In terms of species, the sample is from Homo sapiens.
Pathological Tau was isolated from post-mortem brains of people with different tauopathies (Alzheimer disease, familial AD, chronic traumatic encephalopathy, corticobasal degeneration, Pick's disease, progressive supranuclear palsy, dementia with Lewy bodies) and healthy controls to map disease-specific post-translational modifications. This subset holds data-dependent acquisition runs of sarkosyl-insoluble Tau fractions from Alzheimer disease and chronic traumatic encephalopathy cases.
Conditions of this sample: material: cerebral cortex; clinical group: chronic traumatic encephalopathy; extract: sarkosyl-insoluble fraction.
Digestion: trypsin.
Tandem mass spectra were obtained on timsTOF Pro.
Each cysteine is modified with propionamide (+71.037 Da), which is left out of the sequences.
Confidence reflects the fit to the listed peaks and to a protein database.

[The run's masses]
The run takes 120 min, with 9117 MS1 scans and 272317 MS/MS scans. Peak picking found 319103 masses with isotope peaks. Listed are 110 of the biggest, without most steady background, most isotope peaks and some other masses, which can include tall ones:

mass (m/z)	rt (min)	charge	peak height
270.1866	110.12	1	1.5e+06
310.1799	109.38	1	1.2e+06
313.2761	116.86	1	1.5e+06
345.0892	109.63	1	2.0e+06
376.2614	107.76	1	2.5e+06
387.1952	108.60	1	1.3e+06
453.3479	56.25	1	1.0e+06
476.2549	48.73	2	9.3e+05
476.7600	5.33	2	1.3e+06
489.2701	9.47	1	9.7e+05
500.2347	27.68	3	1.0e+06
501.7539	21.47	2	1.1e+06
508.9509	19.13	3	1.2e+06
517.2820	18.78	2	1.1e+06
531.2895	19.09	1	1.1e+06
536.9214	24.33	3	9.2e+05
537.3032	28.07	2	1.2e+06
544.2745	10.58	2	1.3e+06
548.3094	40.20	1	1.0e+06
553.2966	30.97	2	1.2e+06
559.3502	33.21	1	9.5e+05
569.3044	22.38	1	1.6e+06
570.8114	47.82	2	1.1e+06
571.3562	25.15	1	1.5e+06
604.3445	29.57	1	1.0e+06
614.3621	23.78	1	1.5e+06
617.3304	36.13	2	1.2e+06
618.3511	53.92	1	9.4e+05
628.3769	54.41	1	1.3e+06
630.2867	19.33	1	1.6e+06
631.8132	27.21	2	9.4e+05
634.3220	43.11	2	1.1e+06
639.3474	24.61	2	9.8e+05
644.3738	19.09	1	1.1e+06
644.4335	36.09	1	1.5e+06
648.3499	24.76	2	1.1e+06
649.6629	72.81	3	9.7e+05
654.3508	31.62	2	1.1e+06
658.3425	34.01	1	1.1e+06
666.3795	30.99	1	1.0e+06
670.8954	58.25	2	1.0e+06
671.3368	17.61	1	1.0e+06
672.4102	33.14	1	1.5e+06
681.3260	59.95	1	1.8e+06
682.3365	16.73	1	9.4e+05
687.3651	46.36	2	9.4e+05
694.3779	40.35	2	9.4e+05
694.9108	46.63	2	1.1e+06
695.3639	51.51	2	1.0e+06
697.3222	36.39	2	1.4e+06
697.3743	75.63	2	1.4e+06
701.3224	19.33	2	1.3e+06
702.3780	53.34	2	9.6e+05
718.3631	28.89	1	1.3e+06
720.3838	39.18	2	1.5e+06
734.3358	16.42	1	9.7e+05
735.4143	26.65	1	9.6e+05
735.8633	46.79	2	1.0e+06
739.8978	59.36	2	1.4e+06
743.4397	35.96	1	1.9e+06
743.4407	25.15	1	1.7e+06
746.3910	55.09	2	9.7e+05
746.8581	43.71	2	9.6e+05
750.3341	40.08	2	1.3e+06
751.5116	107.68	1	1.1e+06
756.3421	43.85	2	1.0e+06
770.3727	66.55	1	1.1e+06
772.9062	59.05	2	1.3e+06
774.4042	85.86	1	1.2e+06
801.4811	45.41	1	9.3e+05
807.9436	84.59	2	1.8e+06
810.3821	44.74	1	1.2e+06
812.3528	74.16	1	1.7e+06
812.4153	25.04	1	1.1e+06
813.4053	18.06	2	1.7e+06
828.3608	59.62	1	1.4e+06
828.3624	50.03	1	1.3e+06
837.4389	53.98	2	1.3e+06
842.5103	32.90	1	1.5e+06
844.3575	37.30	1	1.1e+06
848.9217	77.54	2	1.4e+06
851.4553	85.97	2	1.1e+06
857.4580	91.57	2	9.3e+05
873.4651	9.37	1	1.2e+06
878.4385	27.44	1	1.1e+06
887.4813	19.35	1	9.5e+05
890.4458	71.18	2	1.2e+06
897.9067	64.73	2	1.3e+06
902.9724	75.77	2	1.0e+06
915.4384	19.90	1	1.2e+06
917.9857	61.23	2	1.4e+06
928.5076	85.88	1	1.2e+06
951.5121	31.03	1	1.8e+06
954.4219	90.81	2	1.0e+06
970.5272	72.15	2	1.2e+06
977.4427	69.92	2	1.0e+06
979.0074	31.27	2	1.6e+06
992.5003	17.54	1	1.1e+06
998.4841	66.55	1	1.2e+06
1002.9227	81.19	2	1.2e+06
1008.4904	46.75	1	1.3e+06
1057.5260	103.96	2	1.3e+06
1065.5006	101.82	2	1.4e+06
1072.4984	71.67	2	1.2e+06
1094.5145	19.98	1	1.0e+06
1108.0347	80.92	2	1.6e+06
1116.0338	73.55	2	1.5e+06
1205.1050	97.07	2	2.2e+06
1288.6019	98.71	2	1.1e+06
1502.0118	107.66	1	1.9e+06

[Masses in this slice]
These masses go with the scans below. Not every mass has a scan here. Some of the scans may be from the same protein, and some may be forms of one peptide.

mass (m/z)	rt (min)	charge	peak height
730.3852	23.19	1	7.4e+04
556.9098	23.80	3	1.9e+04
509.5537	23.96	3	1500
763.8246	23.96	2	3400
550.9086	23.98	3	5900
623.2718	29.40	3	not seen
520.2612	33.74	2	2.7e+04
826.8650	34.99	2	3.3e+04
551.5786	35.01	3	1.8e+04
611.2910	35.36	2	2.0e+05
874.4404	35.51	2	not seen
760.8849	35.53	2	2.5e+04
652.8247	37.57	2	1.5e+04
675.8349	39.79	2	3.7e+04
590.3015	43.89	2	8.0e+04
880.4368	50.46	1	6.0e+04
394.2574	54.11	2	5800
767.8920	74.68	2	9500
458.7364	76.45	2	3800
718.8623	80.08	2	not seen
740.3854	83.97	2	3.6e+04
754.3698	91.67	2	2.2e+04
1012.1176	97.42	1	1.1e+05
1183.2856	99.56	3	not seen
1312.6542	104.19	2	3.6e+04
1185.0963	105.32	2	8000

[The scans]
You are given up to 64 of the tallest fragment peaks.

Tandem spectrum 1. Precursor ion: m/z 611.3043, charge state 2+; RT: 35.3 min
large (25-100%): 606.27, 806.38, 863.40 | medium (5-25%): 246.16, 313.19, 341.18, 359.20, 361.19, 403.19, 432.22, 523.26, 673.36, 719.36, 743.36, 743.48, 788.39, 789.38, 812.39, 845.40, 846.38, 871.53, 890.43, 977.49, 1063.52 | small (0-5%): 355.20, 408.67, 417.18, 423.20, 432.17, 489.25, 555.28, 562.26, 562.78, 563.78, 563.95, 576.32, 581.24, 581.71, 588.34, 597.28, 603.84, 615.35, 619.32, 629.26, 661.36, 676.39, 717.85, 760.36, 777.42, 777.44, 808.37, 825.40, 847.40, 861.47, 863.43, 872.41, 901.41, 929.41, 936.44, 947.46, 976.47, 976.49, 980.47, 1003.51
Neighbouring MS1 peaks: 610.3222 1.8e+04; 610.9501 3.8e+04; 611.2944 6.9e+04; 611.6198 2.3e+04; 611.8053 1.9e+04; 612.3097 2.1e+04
Annotated peaks: 246.16: y2, 361.19: y3, 432.22: y4, 606.27: y5, 719.36: y6, 806.38: y7, 863.40: y8, 976.49: y9, 1063.52: y10, 845.40: y8-H2O, 846.38: y8-NH3, 423.20: y8-H2O^2, 523.26: y10-H2O^2, 341.18: b4-H2O
Possible peptides:
* SASIGSLCADAR - 0.99
Source protein: Myelin proteolipid protein (PLP1, P60201)

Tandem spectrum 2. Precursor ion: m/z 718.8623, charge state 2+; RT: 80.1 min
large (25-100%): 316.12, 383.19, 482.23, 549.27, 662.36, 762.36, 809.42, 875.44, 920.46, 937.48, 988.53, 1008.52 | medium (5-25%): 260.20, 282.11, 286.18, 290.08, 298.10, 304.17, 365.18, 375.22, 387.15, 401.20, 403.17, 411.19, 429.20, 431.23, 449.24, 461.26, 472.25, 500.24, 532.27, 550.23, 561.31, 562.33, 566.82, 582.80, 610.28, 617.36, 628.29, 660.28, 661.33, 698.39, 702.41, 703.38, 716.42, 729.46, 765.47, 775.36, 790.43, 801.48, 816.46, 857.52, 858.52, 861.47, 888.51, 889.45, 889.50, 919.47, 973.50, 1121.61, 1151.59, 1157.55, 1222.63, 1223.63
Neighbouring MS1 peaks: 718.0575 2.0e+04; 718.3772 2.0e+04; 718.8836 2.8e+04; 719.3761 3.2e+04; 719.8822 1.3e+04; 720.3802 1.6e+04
Annotated peaks: 260.20: y2, 375.22: y3, 549.27: y4, 662.36: y5, 809.42: y6, 937.48: y7, 1008.52: y8, 1121.61: y9, 561.31: y9^2, 316.12: b3, 429.20: b4, 500.24: b5, 628.29: b6, 775.36: b7, 919.47: y7-H2O, 920.46: y7-NH3, 298.10: b3-H2O, 411.19: b4-H2O, 482.23: b5-H2O, 610.28: b6-H2O, 401.20: a4, 290.08: internal-CD
Possible peptides:
* EGEIAQFLCDIK - 0.99
Source protein: AH receptor-interacting protein (AIP, O00170)
Likely interfering peptide: TLAYIITELDER [z=2] - 286.18: b3, 449.24: b4, 532.27: y4, 562.33: b5, 762.36: y6, 875.44: y7, 988.53: y8, 1151.59: y9

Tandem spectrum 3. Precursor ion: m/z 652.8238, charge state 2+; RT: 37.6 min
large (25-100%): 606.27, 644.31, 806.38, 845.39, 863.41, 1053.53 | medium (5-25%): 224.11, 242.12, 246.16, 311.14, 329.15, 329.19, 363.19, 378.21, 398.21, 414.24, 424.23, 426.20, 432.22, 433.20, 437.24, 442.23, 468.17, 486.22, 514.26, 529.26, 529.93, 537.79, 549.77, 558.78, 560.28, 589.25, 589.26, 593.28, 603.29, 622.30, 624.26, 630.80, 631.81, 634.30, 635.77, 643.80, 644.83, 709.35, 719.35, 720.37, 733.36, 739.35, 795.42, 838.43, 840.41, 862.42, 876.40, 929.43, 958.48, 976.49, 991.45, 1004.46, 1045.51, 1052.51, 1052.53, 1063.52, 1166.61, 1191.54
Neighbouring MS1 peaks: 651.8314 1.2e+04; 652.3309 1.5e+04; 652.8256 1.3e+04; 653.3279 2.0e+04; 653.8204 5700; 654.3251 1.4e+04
Annotated peaks: 246.16: y2, 432.22: y4, 606.27: y5, 719.35: y6, 806.38: y7, 863.41: y8, 976.49: y9, 1063.52: y10, 242.12: b3, 329.15: b4, 442.23: b5, 589.25: y5-NH3, 845.39: y8-H2O, 958.48: y9-H2O, 1045.51: y10-H2O, 558.78: y11-H2O^2, 224.11: b3-H2O, 311.14: b4-H2O, 414.24: a5, 643.80: precursor-H2O^2, 644.31: precursor-NH3^2
Possible peptides:
* T[Dehydrated]SASIGSLCADAR - 0.45
* TS[Dehydrated]ASIGSLCADAR - 0.30
* TSAS[Dehydrated]IGSLCADAR - 0.10
Source protein: Myelin proteolipid protein (PLP1, P60201)

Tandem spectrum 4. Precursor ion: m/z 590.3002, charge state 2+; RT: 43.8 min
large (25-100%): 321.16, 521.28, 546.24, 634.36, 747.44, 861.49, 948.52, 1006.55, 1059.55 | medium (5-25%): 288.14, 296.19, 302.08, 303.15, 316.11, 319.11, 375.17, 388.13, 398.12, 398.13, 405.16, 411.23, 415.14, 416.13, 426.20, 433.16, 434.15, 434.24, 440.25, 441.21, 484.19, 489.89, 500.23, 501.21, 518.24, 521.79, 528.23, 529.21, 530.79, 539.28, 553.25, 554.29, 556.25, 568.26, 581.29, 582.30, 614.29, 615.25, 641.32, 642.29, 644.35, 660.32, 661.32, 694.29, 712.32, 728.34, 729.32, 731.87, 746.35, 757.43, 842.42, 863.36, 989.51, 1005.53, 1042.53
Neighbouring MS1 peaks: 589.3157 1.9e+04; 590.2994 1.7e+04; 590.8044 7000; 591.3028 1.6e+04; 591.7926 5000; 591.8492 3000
Annotated peaks: 321.16: y2, 434.24: y3, 521.28: y4, 634.36: y5, 747.44: y6, 861.49: y7, 948.52: y8, 1005.53: y9, 319.11: b3, 546.24: b5, 746.35: b7, 415.14: b4-H2O, 416.13: b4-NH3, 528.23: b5-H2O, 529.21: b5-NH3, 641.32: b6-H2O, 642.29: b6-NH3, 728.34: b7-H2O, 729.32: b7-NH3, 842.42: b8-NH3, 518.24: a5, 581.29: precursor-H2O^2, 288.14: internal-IC, 375.17: internal-SIC
Possible peptides:
* CGSNLLSICK - 0.99
Source protein: Myelin proteolipid protein (PLP1, P60201)

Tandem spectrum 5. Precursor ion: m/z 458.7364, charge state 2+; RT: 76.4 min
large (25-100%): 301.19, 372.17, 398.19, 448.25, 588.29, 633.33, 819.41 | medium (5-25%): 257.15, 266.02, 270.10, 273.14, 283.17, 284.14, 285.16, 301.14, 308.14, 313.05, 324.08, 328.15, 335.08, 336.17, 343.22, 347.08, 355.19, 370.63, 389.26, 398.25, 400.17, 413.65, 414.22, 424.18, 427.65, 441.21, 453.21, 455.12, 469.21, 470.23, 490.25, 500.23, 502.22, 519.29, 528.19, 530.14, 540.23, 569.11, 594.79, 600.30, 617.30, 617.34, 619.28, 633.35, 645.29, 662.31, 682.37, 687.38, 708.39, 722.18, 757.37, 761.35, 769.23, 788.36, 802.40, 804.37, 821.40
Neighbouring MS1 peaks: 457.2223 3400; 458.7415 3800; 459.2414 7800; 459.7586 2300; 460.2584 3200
Annotated peaks: 301.19: y3, 448.25: y4, 519.29: y5, 633.33: y6, 819.41: y7, 284.14: b2, 398.19: b3, 469.21: b4, 283.17: y3-H2O, 802.40: y7-NH3
Possible peptides:
* PWNAFPGK - 0.98
Source protein: Myelin proteolipid protein (PLP1, P60201) (or a close relative)

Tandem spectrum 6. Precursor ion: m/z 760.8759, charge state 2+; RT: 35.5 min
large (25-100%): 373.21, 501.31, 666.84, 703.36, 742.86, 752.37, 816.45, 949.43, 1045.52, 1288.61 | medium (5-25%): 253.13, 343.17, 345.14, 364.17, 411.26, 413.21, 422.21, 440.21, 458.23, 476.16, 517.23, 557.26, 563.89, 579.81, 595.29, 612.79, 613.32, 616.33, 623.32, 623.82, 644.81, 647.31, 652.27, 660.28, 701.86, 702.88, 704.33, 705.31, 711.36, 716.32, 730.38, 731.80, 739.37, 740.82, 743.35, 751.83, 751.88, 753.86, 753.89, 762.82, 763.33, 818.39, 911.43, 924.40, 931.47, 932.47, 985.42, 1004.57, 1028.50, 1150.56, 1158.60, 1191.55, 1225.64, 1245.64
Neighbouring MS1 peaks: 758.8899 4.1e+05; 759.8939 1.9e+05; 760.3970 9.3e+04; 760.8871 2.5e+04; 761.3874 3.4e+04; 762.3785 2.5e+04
Annotated peaks: 373.21: y3, 501.31: y4, 616.33: y5, 703.36: y6, 816.45: y7, 931.47: y8, 1045.52: y9, 1158.60: y10, 579.81: y10^2, 1245.64: y11, 623.32: y11^2, 666.84: y12^2, 705.31: b7, 818.39: b8, 1028.50: y9-NH3, 345.14: b4-H2O, 458.23: b5-H2O, 751.88: precursor-H2O^2, 752.37: precursor-NH3^2, 932.47: y8 13C
Possible peptides:
* TSSSLNDISDKPEK - 0.99
Source protein: Electrogenic sodium bicarbonate cotransporter 1 (SLC4A4, Q9Y6R1)

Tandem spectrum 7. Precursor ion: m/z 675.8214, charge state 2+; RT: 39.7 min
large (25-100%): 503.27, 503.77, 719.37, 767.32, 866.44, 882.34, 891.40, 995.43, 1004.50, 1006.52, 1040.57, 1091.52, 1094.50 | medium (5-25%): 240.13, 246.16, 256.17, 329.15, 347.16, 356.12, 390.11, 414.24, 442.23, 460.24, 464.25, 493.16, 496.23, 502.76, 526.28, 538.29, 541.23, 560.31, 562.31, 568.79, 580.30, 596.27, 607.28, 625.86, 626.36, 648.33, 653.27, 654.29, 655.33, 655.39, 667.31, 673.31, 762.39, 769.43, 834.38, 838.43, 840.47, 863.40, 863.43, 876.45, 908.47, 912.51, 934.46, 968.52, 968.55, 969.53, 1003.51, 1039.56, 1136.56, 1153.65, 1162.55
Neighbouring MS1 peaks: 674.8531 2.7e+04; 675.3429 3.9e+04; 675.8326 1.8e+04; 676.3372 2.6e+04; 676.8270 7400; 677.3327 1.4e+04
Annotated peaks: 246.16: y2, 834.38: y7, 891.40: y8, 1004.50: y9, 1091.52: y10, 1162.55: y11, 347.16: b4, 460.24: b5, 329.15: b4-H2O, 442.23: b5-H2O, 667.31: precursor-NH3^2
Possible peptides:
* TSASIGS[Formyl]LCADAR - 0.85
Source protein: Myelin proteolipid protein (PLP1, P60201)

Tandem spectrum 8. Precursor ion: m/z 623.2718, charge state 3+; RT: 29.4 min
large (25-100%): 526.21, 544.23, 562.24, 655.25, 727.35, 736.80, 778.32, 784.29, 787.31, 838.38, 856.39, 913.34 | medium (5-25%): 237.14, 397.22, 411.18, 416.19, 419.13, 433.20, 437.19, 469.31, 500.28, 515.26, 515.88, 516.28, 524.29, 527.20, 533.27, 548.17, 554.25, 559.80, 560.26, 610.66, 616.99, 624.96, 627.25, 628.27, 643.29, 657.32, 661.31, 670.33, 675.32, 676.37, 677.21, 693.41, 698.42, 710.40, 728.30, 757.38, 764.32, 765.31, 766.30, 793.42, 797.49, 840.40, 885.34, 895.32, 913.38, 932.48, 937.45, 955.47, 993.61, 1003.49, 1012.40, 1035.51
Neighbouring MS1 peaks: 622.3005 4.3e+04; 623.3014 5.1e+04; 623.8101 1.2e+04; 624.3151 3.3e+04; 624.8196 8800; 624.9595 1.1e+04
Annotated peaks: 533.27: y4, 670.33: y5, 727.35: y6, 856.39: y7, 955.47: y8, 411.18: b3, 526.21: b4, 655.25: b5, 784.29: b6, 913.34: b7, 1012.40: b8, 736.80: b12^2, 787.31: b13^2, 515.26: y4-H2O, 838.38: y7-H2O, 937.45: y8-H2O, 895.32: b7-H2O, 778.32: b13-H2O^2, 627.25: a5, 885.34: a7, 419.13: internal-CDE, 433.20: internal-GHHT, 548.17: internal-CDEE
Possible peptides:
* HVCDEEEVEGHHTIY - 0.99
Source protein: Electrogenic sodium bicarbonate cotransporter 1 (SLC4A4, Q9Y6R1)

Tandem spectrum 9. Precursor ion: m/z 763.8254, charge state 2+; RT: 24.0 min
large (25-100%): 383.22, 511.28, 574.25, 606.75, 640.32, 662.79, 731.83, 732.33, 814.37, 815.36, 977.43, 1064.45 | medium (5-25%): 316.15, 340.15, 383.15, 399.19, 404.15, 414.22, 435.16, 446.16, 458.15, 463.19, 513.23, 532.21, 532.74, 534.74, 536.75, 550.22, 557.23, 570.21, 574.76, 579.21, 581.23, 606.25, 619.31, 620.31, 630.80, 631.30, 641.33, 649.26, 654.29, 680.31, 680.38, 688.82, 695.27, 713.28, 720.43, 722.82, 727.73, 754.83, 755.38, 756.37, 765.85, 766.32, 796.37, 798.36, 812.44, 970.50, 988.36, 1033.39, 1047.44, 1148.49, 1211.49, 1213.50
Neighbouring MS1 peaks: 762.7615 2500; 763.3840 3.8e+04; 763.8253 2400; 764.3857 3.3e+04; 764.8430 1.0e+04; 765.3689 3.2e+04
Annotated peaks: 383.22: y3, 511.28: y4, 640.32: y5, 814.37: y6, 977.43: y7, 1064.45: y8, 532.74: y8^2, 1211.49: y9, 606.25: y9^2, 662.79: y10^2, 316.15: b3, 463.19: b4, 550.22: b5, 713.28: b6, 1047.44: y8-NH3, 574.25: y9-CH4SO^2, 630.80: y10-CH4SO^2, 399.19: b4-CH4SO, 532.21: b5-H2O, 695.27: b6-H2O, 731.83: precursor-CH4SO^2, 754.83: precursor-H2O^2, 732.33: precursor-CH4SO^2 13C
Possible peptides:
* SDLM[Oxidation]SYCEQHAR - 0.99
Source protein: Guanine nucleotide-binding protein G(I)/G(S)/G(O) subunit gamma-7 (GNG7, O60262)

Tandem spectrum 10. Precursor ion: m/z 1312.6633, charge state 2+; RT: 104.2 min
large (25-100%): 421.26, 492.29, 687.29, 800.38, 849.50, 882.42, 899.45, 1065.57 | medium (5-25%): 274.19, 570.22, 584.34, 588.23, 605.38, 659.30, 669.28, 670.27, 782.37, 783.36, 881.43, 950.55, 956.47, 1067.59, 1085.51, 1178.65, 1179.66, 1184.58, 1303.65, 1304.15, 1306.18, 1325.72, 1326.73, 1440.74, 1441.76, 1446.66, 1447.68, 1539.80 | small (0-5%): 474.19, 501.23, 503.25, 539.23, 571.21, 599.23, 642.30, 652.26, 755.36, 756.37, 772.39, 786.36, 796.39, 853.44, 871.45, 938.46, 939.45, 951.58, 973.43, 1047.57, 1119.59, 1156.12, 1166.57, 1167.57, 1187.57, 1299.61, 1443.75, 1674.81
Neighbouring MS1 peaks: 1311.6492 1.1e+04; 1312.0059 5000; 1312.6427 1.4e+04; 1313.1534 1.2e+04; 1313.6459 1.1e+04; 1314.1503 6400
Annotated peaks: 274.19: y2, 421.26: y3, 492.29: y4, 605.38: y5, 849.50: y7, 950.55: y8, 1065.57: y9, 1178.65: y10, 1325.72: y11, 1440.74: y12, 1539.80: y13, 1119.59: y20^2, 474.19: b5, 588.23: b6, 687.29: b7, 800.38: b8, 899.45: b9, 956.47: b10, 1085.51: b11, 1184.58: b12, 1299.61: b13, 1446.66: b14, 1674.81: b16, 1047.57: y9-H2O, 570.22: b6-H2O, 571.21: b6-NH3, 669.28: b7-H2O, 670.27: b7-NH3, 782.37: b8-H2O, 783.36: b8-NH3, 881.43: b9-H2O, 882.42: b9-NH3, 938.46: b10-H2O, 939.45: b10-NH3, 1166.57: b12-H2O, 1167.57: b12-NH3, 659.30: a7, 772.39: a8, 871.45: a9, 1303.65: precursor-H2O^2, 1304.15: precursor-NH3^2, 1326.73: y11 13C
Possible peptides:
* DAEASNVLVGEVDFLDTPFIAFVR - 0.99
Source protein: Electrogenic sodium bicarbonate cotransporter 1 (SLC4A4, Q9Y6R1)

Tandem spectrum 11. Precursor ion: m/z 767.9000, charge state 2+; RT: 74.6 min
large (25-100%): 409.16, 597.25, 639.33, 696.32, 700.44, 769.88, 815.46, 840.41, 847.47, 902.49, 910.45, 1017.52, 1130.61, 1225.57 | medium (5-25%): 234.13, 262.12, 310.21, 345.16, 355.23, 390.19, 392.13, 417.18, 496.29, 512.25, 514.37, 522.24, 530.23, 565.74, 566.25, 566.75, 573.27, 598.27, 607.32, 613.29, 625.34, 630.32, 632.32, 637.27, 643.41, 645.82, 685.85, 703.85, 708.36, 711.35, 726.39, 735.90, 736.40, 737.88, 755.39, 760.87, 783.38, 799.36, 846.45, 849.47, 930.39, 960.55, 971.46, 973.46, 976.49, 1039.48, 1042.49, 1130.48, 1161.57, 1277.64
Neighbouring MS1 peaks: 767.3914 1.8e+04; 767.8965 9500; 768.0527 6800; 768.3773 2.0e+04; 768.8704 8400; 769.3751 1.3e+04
Annotated peaks: 597.25: y4, 696.32: y5, 910.45: y7, 1039.48: y8, 1225.57: y9, 613.29: y9^2, 711.35: y11^2, 310.21: b3, 496.29: b4, 625.34: b5, 726.39: b6, 632.32: y5-CH4SO, 846.45: y7-CH4SO, 1161.57: y9-CH4SO, 607.32: b5-H2O, 708.36: b6-H2O, 735.90: precursor-CH4SO^2
Possible peptides:
* LPVWETIVCTM[Oxidation]R - 0.99
Source protein: AH receptor-interacting protein (AIP, O00170)

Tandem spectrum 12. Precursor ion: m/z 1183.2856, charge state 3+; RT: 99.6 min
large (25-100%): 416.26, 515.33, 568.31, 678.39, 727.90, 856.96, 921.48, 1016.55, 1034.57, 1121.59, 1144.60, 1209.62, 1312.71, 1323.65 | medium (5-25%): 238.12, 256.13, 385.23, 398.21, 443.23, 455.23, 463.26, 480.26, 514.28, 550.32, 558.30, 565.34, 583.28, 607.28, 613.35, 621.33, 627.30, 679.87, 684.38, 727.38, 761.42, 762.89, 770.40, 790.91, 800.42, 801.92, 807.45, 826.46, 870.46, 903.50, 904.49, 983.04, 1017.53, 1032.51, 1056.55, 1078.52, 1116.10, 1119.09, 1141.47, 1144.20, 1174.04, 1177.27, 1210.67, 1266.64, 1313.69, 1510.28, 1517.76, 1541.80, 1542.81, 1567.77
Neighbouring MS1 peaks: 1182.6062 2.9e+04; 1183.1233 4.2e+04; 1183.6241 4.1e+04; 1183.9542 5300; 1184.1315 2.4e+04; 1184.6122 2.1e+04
Annotated peaks: 416.26: y3, 515.33: y4, 678.39: y5, 921.48: y7, 1034.57: y8, 1121.59: y9, 1323.65: y11, 1266.64: y24^2, 565.34: b5, 1016.55: b10, 1144.60: b11, 621.33: b12^2, 1312.71: b13, 1541.80: b16, 1056.55: b22^2, 1017.53: y8-NH3, 443.23: b9-H2O^2, 727.38: b15-NH3^2, 762.89: b16-NH3^2, 790.91: b17-H2O^2, 983.04: b21-H2O^2, 1177.27: precursor-H2O^3, 256.13: internal-PAS, 398.21: internal-PASAA, 1542.81: b16 13C
Possible peptides:
* [Acetyl]-AQPILGHGSLQPASAAGLASLELDSSLDQYVQIR - 0.90
Source protein: Ras-related protein Rab-33A (RAB33A, Q14088)

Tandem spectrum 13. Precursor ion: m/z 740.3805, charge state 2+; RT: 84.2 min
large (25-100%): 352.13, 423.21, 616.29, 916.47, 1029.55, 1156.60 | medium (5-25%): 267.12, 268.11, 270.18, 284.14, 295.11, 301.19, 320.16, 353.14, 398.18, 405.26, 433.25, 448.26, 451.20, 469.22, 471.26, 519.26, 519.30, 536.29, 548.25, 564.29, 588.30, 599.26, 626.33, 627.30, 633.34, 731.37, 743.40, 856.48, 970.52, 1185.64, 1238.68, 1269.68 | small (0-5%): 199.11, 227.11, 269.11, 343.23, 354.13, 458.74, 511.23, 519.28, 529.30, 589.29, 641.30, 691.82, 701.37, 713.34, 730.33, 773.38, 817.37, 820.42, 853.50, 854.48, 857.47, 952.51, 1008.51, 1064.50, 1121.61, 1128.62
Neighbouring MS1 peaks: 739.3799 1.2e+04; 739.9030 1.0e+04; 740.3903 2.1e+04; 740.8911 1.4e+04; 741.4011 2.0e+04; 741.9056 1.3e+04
Relative to scan 5, the neutral mass is about 563.29 Da heavier. The peaks in common include that scan's y3, y4, y5 and y6.
Annotated peaks: 301.19: y3, 448.26: y4, 519.30: y5, 633.34: y6, 916.47: y8, 458.74: y8^2, 1029.55: y9, 1128.62: y10, 1185.64: y11, 295.11: b2, 352.13: b3, 451.20: b4, 564.29: b5, 267.12: a2, 423.21: a4, 536.29: a5, 731.37: precursor-H2O^2, 270.18: internal-GVL, 284.14: internal-PW, 320.16: internal-YGV, 398.18: internal-PWN, 433.25: internal-YGVL, 469.22: internal-PWNA, 616.29: internal-PWNAF, 713.34: internal-PWNAFP
Possible peptides:
* MYGVLPWNAFPGK - 0.99
Source protein: Myelin proteolipid protein (PLP1, P60201)

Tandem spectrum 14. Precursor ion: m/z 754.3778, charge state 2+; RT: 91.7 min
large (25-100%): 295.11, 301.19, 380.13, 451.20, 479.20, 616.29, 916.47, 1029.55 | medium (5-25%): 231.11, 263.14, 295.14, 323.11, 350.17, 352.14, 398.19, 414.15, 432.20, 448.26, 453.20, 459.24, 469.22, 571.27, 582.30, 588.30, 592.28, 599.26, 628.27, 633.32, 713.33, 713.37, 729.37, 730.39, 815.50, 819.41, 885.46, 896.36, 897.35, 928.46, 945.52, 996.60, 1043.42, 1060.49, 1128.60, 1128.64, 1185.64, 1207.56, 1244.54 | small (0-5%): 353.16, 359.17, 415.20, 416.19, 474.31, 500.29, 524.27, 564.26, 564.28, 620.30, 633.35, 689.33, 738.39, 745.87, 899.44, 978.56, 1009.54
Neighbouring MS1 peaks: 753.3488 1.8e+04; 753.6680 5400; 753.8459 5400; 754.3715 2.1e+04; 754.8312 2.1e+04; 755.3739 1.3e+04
Compared with scan 13, this peptide measures about 27.99 Da heavier. The peaks in common include that scan's y3, y4, y6, y8, y9, y10 and y11. Moved by the same mass: scan 13's b2 to 323.11, b3 to 380.13, b4 to 479.20, b5 to 592.28.
Annotated peaks: 301.19: y3, 448.26: y4, 633.35: y6, 819.41: y7, 916.47: y8, 1029.55: y9, 1128.60: y10, 1185.64: y11, 323.11: b2, 380.13: b3, 479.20: b4, 592.28: b5, 689.33: b6, 1060.49: b9, 1207.56: b10, 899.44: y8-NH3, 295.11: a2, 352.14: a3, 451.20: a4, 564.28: a5, 745.87: precursor-NH3^2, 398.19: internal-PWN, 469.22: internal-PWNA, 616.29: internal-PWNAF
Possible peptides:
* [Formyl]-MYGVLPWNAFPGK - 0.85
Source protein: Myelin proteolipid protein (PLP1, P60201)

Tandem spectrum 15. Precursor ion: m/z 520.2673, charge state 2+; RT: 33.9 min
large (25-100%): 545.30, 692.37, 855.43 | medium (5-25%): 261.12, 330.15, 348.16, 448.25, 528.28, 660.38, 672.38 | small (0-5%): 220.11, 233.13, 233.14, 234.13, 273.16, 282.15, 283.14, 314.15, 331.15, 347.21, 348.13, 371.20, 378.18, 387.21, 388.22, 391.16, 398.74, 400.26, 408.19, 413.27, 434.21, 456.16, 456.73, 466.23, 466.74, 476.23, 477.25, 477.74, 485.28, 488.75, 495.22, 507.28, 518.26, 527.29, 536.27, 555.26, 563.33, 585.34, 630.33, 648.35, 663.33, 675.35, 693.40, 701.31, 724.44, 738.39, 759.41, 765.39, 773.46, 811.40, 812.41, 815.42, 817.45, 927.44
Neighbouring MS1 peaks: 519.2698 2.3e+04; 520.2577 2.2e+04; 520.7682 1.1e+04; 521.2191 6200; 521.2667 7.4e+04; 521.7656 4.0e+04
Annotated peaks: 347.21: y3, 448.25: y4, 545.30: y5, 273.16: y5^2, 692.37: y6, 855.43: y7, 348.16: b3, 495.22: b4, 527.29: y5-H2O, 528.28: y5-NH3, 675.35: y6-NH3, 330.15: b3-H2O, 233.13: internal-PY-CO, 261.12: internal-PY, 371.20: internal-PTTA, 408.19: internal-PYF
Possible peptides:
* SPYFPTTAR - 0.99
Source protein: Electrogenic sodium bicarbonate cotransporter 1 (SLC4A4, Q9Y6R1)

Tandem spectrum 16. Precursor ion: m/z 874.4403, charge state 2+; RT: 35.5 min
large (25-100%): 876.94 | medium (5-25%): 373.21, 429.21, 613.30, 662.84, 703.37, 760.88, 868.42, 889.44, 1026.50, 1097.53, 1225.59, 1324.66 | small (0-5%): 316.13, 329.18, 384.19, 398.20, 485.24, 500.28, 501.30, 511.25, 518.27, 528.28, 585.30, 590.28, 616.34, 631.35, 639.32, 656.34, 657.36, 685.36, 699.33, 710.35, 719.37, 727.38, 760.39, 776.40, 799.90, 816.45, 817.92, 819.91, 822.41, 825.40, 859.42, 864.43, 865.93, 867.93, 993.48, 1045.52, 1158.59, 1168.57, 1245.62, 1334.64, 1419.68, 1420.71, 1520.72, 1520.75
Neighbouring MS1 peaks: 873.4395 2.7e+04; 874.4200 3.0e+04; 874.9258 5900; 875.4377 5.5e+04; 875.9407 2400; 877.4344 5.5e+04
Relative to scan 6, the neutral mass is about 227.13 Da heavier. The peaks in common include scan 6's y3, y4, y5, y7 and y10. Moved by the same mass: scan 6's b8 to 1045.52 (b10 here).
Annotated peaks: 373.21: y3, 501.30: y4, 616.34: y5, 816.45: y7, 1158.59: y10, 1419.68: y13, 710.35: y13^2, 1520.75: y14, 760.88: y14^2, 329.18: b3, 590.28: b6, 703.37: b7, 1045.52: b10, 398.20: b4-H2O, 485.24: b5-H2O, 685.36: b7-H2O, 865.93: precursor-NH3^2
Possible peptides:
* NLTSSSLNDISDKPEK - 0.99
Source protein: Electrogenic sodium bicarbonate cotransporter 1 (SLC4A4, Q9Y6R1)

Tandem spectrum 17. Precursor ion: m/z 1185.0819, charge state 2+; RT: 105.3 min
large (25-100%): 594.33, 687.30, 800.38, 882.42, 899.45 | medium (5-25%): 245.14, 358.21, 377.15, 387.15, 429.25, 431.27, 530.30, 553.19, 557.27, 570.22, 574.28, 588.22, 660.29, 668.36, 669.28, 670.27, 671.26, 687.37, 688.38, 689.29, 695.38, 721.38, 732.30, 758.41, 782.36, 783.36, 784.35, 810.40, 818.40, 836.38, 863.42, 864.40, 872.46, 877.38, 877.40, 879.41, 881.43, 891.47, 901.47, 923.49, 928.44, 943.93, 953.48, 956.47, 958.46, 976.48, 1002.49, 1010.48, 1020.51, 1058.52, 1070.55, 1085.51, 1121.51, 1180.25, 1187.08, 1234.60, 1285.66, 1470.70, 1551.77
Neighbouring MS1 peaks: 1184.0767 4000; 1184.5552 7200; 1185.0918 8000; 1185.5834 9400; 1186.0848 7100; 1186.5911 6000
Compared with scan 10, this peptide measures about 255.16 Da lighter. Shared peaks include that scan's b6, b7, b8, b9, b10 and b11. Shifted by that mass: that scan's y7 to 594.33 (y5 here), y8 to 695.38 (y6 here), y9 to 810.40 (y7 here), y10 to 923.49 (y8 here), y11 to 1070.55 (y9 here).
Annotated peaks: 594.33: y5, 695.38: y6, 810.40: y7, 923.49: y8, 1070.55: y9, 1470.70: y13, 387.15: b4, 588.22: b6, 687.30: b7, 800.38: b8, 899.45: b9, 956.47: b10, 1085.51: b11, 1551.77: y14-H2O, 570.22: b6-H2O, 669.28: b7-H2O, 670.27: b7-NH3, 782.36: b8-H2O, 881.43: b9-H2O, 882.42: b9-NH3, 358.21: internal-PFI
Possible peptides:
* DAEASNVLVGEVDFLDTPFIAF - 0.99
Source protein: Electrogenic sodium bicarbonate cotransporter 1 (SLC4A4, Q9Y6R1)

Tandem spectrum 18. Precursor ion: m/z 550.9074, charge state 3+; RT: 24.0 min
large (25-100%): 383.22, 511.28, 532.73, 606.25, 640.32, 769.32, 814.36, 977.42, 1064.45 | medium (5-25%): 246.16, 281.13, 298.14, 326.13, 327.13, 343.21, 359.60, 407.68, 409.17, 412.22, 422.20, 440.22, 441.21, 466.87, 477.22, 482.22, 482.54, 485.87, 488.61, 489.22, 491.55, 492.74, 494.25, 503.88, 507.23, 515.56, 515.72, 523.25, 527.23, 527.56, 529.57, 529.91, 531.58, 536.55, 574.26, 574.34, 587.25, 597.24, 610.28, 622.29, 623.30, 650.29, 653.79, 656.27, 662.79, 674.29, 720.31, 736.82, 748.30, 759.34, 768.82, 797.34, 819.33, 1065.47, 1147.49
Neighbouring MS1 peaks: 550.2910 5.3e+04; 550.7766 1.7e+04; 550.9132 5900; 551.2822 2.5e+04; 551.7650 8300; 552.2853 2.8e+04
Against scan 9, this peptide measures about 124.06 Da heavier. The two peak together, so the shorter may have broken off the longer in the ion source. The peaks in common include that scan's y4, y5, y6, y7, y8, y8^2, y9^2 and y10^2. Moved by the same mass: that scan's b3 to 440.22 (b5 here), b4 to 587.25 (b6 here), b5 to 674.29 (b7 here).
Annotated peaks: 246.16: y2, 383.22: y3, 511.28: y4, 640.32: y5, 814.36: y6, 407.68: y6^2, 977.42: y7, 489.22: y7^2, 1064.45: y8, 532.73: y8^2, 606.25: y9^2, 662.79: y10^2, 720.31: y11^2, 527.23: y13^3, 327.13: b4, 440.22: b5, 587.25: b6, 674.29: b7, 494.25: y4-NH3, 623.30: y5-NH3, 797.34: y6-NH3, 1147.49: y9-CH4SO, 574.26: y9-CH4SO^2, 597.24: y9-H2O^2, 653.79: y10-H2O^2, 422.20: b5-H2O, 523.25: b6-CH4SO, 656.27: b7-H2O, 819.33: b8-H2O, 412.22: a5, 529.57: precursor-CH4SO^3, 298.14: internal-S[Dehydrated]DL
Possible peptides:
* AAS[Dehydrated]DLM[Oxidation]SYCEQHAR - 0.70
* AASD[Dehydrated]LM[Oxidation]SYCEQHAR - 0.15
Source protein: Guanine nucleotide-binding protein G(I)/G(S)/G(O) subunit gamma-7 (GNG7, O60262)

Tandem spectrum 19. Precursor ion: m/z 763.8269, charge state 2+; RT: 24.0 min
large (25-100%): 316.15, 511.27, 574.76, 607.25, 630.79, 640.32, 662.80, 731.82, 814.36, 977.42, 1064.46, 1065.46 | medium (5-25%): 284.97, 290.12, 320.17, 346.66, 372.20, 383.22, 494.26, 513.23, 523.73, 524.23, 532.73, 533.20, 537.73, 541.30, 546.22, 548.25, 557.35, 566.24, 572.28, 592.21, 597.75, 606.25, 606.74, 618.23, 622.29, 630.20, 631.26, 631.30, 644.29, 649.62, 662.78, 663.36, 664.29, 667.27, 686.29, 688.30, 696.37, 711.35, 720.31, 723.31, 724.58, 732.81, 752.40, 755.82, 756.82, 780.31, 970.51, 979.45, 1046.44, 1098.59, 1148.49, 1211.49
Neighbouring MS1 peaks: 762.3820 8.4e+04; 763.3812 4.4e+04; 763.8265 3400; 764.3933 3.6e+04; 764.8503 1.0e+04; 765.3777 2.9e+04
The same precursor as scan 9 and at about the same time. The peaks in common include scan 9's y4, y5, y6, y7, y8, y8^2, y9 and y9^2.
Annotated peaks: 511.27: y4, 640.32: y5, 814.36: y6, 977.42: y7, 1064.46: y8, 532.73: y8^2, 1211.49: y9, 606.25: y9^2, 720.31: y11^2, 316.15: b3, 1046.44: y8-H2O, 688.30: y11-CH4SO^2, 731.82: precursor-CH4SO^2, 1065.46: y8 13C
Possible peptides:
* SDLM[Oxidation]SYCEQHAR - 0.99
Source protein: Guanine nucleotide-binding protein G(I)/G(S)/G(O) subunit gamma-7 (GNG7, O60262)

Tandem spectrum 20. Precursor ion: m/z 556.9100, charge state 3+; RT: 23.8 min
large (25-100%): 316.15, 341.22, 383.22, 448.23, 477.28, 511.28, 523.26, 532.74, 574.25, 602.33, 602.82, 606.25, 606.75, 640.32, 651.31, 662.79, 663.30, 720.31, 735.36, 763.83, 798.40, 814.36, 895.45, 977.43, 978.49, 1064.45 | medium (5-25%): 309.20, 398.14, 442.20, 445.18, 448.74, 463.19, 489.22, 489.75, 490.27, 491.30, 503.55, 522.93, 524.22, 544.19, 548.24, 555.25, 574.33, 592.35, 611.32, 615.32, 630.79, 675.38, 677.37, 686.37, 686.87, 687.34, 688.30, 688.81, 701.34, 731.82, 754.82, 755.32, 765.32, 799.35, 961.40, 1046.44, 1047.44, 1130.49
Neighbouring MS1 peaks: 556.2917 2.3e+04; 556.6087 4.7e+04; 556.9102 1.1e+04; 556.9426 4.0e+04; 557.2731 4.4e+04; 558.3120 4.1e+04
Compared with scan 19, this peptide measures about 142.07 Da heavier. The peaks in common include that scan's y4, y5, y6, y7, y8, y8^2, y9^2 and y11^2.
Annotated peaks: 383.22: y3, 511.28: y4, 640.32: y5, 814.36: y6, 977.43: y7, 489.22: y7^2, 1064.45: y8, 532.74: y8^2, 606.25: y9^2, 662.79: y10^2, 720.31: y11^2, 763.83: y12^2, 799.35: y13^2, 1046.44: y8-H2O, 1047.44: y8-NH3, 524.22: y8-NH3^2, 574.25: y9-CH4SO^2, 630.79: y10-CH4SO^2, 731.82: y12-CH4SO^2, 754.82: y12-H2O^2, 755.32: y12-NH3^2, 316.15: internal-SDL, 398.14: internal-M[Oxidation]SY, 463.19: internal-SDLM[Oxidation], 606.75: y9^2 13C, 663.30: y10^2 13C
Possible peptides:
* AASDLM[Oxidation]SYCEQHAR - 0.99
Source protein: Guanine nucleotide-binding protein G(I)/G(S)/G(O) subunit gamma-7 (GNG7, O60262)

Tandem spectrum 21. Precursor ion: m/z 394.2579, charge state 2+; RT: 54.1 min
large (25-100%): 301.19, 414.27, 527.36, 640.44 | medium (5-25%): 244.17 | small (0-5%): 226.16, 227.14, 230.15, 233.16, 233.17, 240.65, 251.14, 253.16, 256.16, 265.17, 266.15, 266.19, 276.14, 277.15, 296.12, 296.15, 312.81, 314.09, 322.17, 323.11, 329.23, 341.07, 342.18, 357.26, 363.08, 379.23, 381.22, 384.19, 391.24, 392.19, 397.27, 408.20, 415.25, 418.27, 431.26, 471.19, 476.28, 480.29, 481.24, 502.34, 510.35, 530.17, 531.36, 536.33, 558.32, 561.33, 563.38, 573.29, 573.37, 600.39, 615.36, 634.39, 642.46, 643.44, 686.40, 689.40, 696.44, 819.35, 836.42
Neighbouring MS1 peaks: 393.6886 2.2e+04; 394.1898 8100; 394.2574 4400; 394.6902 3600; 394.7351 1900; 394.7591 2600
Annotated peaks: 244.17: y2, 301.19: y3, 414.27: y4, 527.36: y5, 640.44: y6, 227.14: y2-NH3, 233.16: a2
Possible peptides:
* FILLGPK - 0.99
Source protein: Electrogenic sodium bicarbonate cotransporter 1 (SLC4A4, Q9Y6R1)

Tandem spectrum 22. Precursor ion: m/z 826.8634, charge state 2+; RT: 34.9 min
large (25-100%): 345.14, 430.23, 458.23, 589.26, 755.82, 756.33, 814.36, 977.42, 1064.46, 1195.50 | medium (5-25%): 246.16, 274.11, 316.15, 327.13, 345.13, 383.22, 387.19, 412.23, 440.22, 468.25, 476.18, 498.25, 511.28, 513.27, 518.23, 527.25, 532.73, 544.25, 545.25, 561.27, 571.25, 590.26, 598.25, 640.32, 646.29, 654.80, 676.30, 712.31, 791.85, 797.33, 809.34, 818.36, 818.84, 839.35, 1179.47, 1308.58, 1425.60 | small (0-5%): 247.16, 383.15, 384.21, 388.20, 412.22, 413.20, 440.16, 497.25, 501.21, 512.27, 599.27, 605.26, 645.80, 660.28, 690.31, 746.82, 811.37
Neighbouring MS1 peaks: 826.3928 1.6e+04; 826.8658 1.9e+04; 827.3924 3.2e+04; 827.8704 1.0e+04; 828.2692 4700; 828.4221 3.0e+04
Against scan 20, this peptide measures about 16.00 Da lighter. Recurring here: that scan's y3, y4, y5, y6, y7, y8 and y8^2. Moved by the same mass, divided by the ion's charge: scan 20's y9^2 to 598.25, y10^2 to 654.80, y11^2 to 712.31, y12^2 to 755.82.
Annotated peaks: 246.16: y2, 383.22: y3, 511.28: y4, 640.32: y5, 814.36: y6, 977.42: y7, 1064.46: y8, 532.73: y8^2, 1195.50: y9, 598.25: y9^2, 1308.58: y10, 654.80: y10^2, 712.31: y11^2, 755.82: y12^2, 345.14: b4, 458.23: b5, 589.26: b6, 676.30: b7, 839.35: b8, 797.33: y6-NH3, 645.80: y10-H2O^2, 646.29: y10-NH3^2, 746.82: y12-H2O^2, 327.13: b4-H2O, 440.22: b5-H2O, 571.25: b6-H2O, 430.23: a5, 561.27: a6, 811.37: a8, 818.36: precursor-NH3^2, 274.11: internal-ASD, 316.15: internal-SDL, 387.19: internal-ASDL, 756.33: y12^2 13C
Possible peptides:
* AASDLMSYCEQHAR - 0.99
Source protein: Guanine nucleotide-binding protein G(I)/G(S)/G(O) subunit gamma-7 (GNG7, O60262)

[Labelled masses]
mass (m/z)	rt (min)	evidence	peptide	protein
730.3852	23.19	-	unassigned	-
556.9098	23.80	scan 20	AASDLM[Oxidation]SYCEQHAR	GNG7
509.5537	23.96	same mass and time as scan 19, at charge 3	SDLM[Oxidation]SYCEQHAR	GNG7
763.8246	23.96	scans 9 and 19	SDLM[Oxidation]SYCEQHAR	GNG7
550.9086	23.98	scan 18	AAS[Dehydrated]DLM[Oxidation]SYCEQHAR (site uncertain)	GNG7
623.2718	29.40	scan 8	HVCDEEEVEGHHTIY	SLC4A4
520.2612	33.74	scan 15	SPYFPTTAR	SLC4A4
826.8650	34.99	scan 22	AASDLMSYCEQHAR	GNG7
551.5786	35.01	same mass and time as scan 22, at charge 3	AASDLMSYCEQHAR	GNG7
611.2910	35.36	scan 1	SASIGSLCADAR	PLP1
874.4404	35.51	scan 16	NLTSSSLNDISDKPEK	SLC4A4
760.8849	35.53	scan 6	TSSSLNDISDKPEK	SLC4A4
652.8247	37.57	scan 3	T[Dehydrated]SASIGSLCADAR (site uncertain)	PLP1
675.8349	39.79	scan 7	TSASIGS[Formyl]LCADAR	PLP1
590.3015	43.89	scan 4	CGSNLLSICK	PLP1
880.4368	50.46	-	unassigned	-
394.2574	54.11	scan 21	FILLGPK	SLC4A4
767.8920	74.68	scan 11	LPVWETIVCTM[Oxidation]R	AIP
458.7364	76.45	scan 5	PWNAFPGK	PLP1 (or a close relative)
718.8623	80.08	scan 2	EGEIAQFLCDIK	AIP
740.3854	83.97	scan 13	MYGVLPWNAFPGK	PLP1
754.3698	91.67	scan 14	[Formyl]-MYGVLPWNAFPGK	PLP1
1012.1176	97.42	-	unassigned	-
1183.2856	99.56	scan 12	[Acetyl]-AQPILGHGSLQPASAAGLASLELDSSLDQYVQIR	RAB33A
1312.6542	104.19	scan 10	DAEASNVLVGEVDFLDTPFIAFVR	SLC4A4
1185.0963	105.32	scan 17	DAEASNVLVGEVDFLDTPFIAF	SLC4A4

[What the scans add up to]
- Scans 1, 3, 4, 5, 7, 13 and 14: 5 peptides of Myelin proteolipid protein (PLP1, P60201). These scans cover residues 193-218 and 220-229 of its 277 residues. 1 of the peptides could also come from a close relative.
- Scans 2 and 11: 2 peptides of AH receptor-interacting protein (AIP, O00170). These scans cover residues 70-93 of its 330 residues.
- Scans 6, 8, 10, 15, 16, 17 and 21: 7 peptides of Electrogenic sodium bicarbonate cotransporter 1 (SLC4A4, Q9Y6R1). These scans cover residues 16-30, 252-267, 281-304, 325-331 and 716-724 of its 1079 residues.
- Scans 9, 18, 19, 20 and 22: 2 peptides of Guanine nucleotide-binding protein G(I)/G(S)/G(O) subunit gamma-7 (GNG7, O60262). These scans cover residues 31-44 of its 68 residues.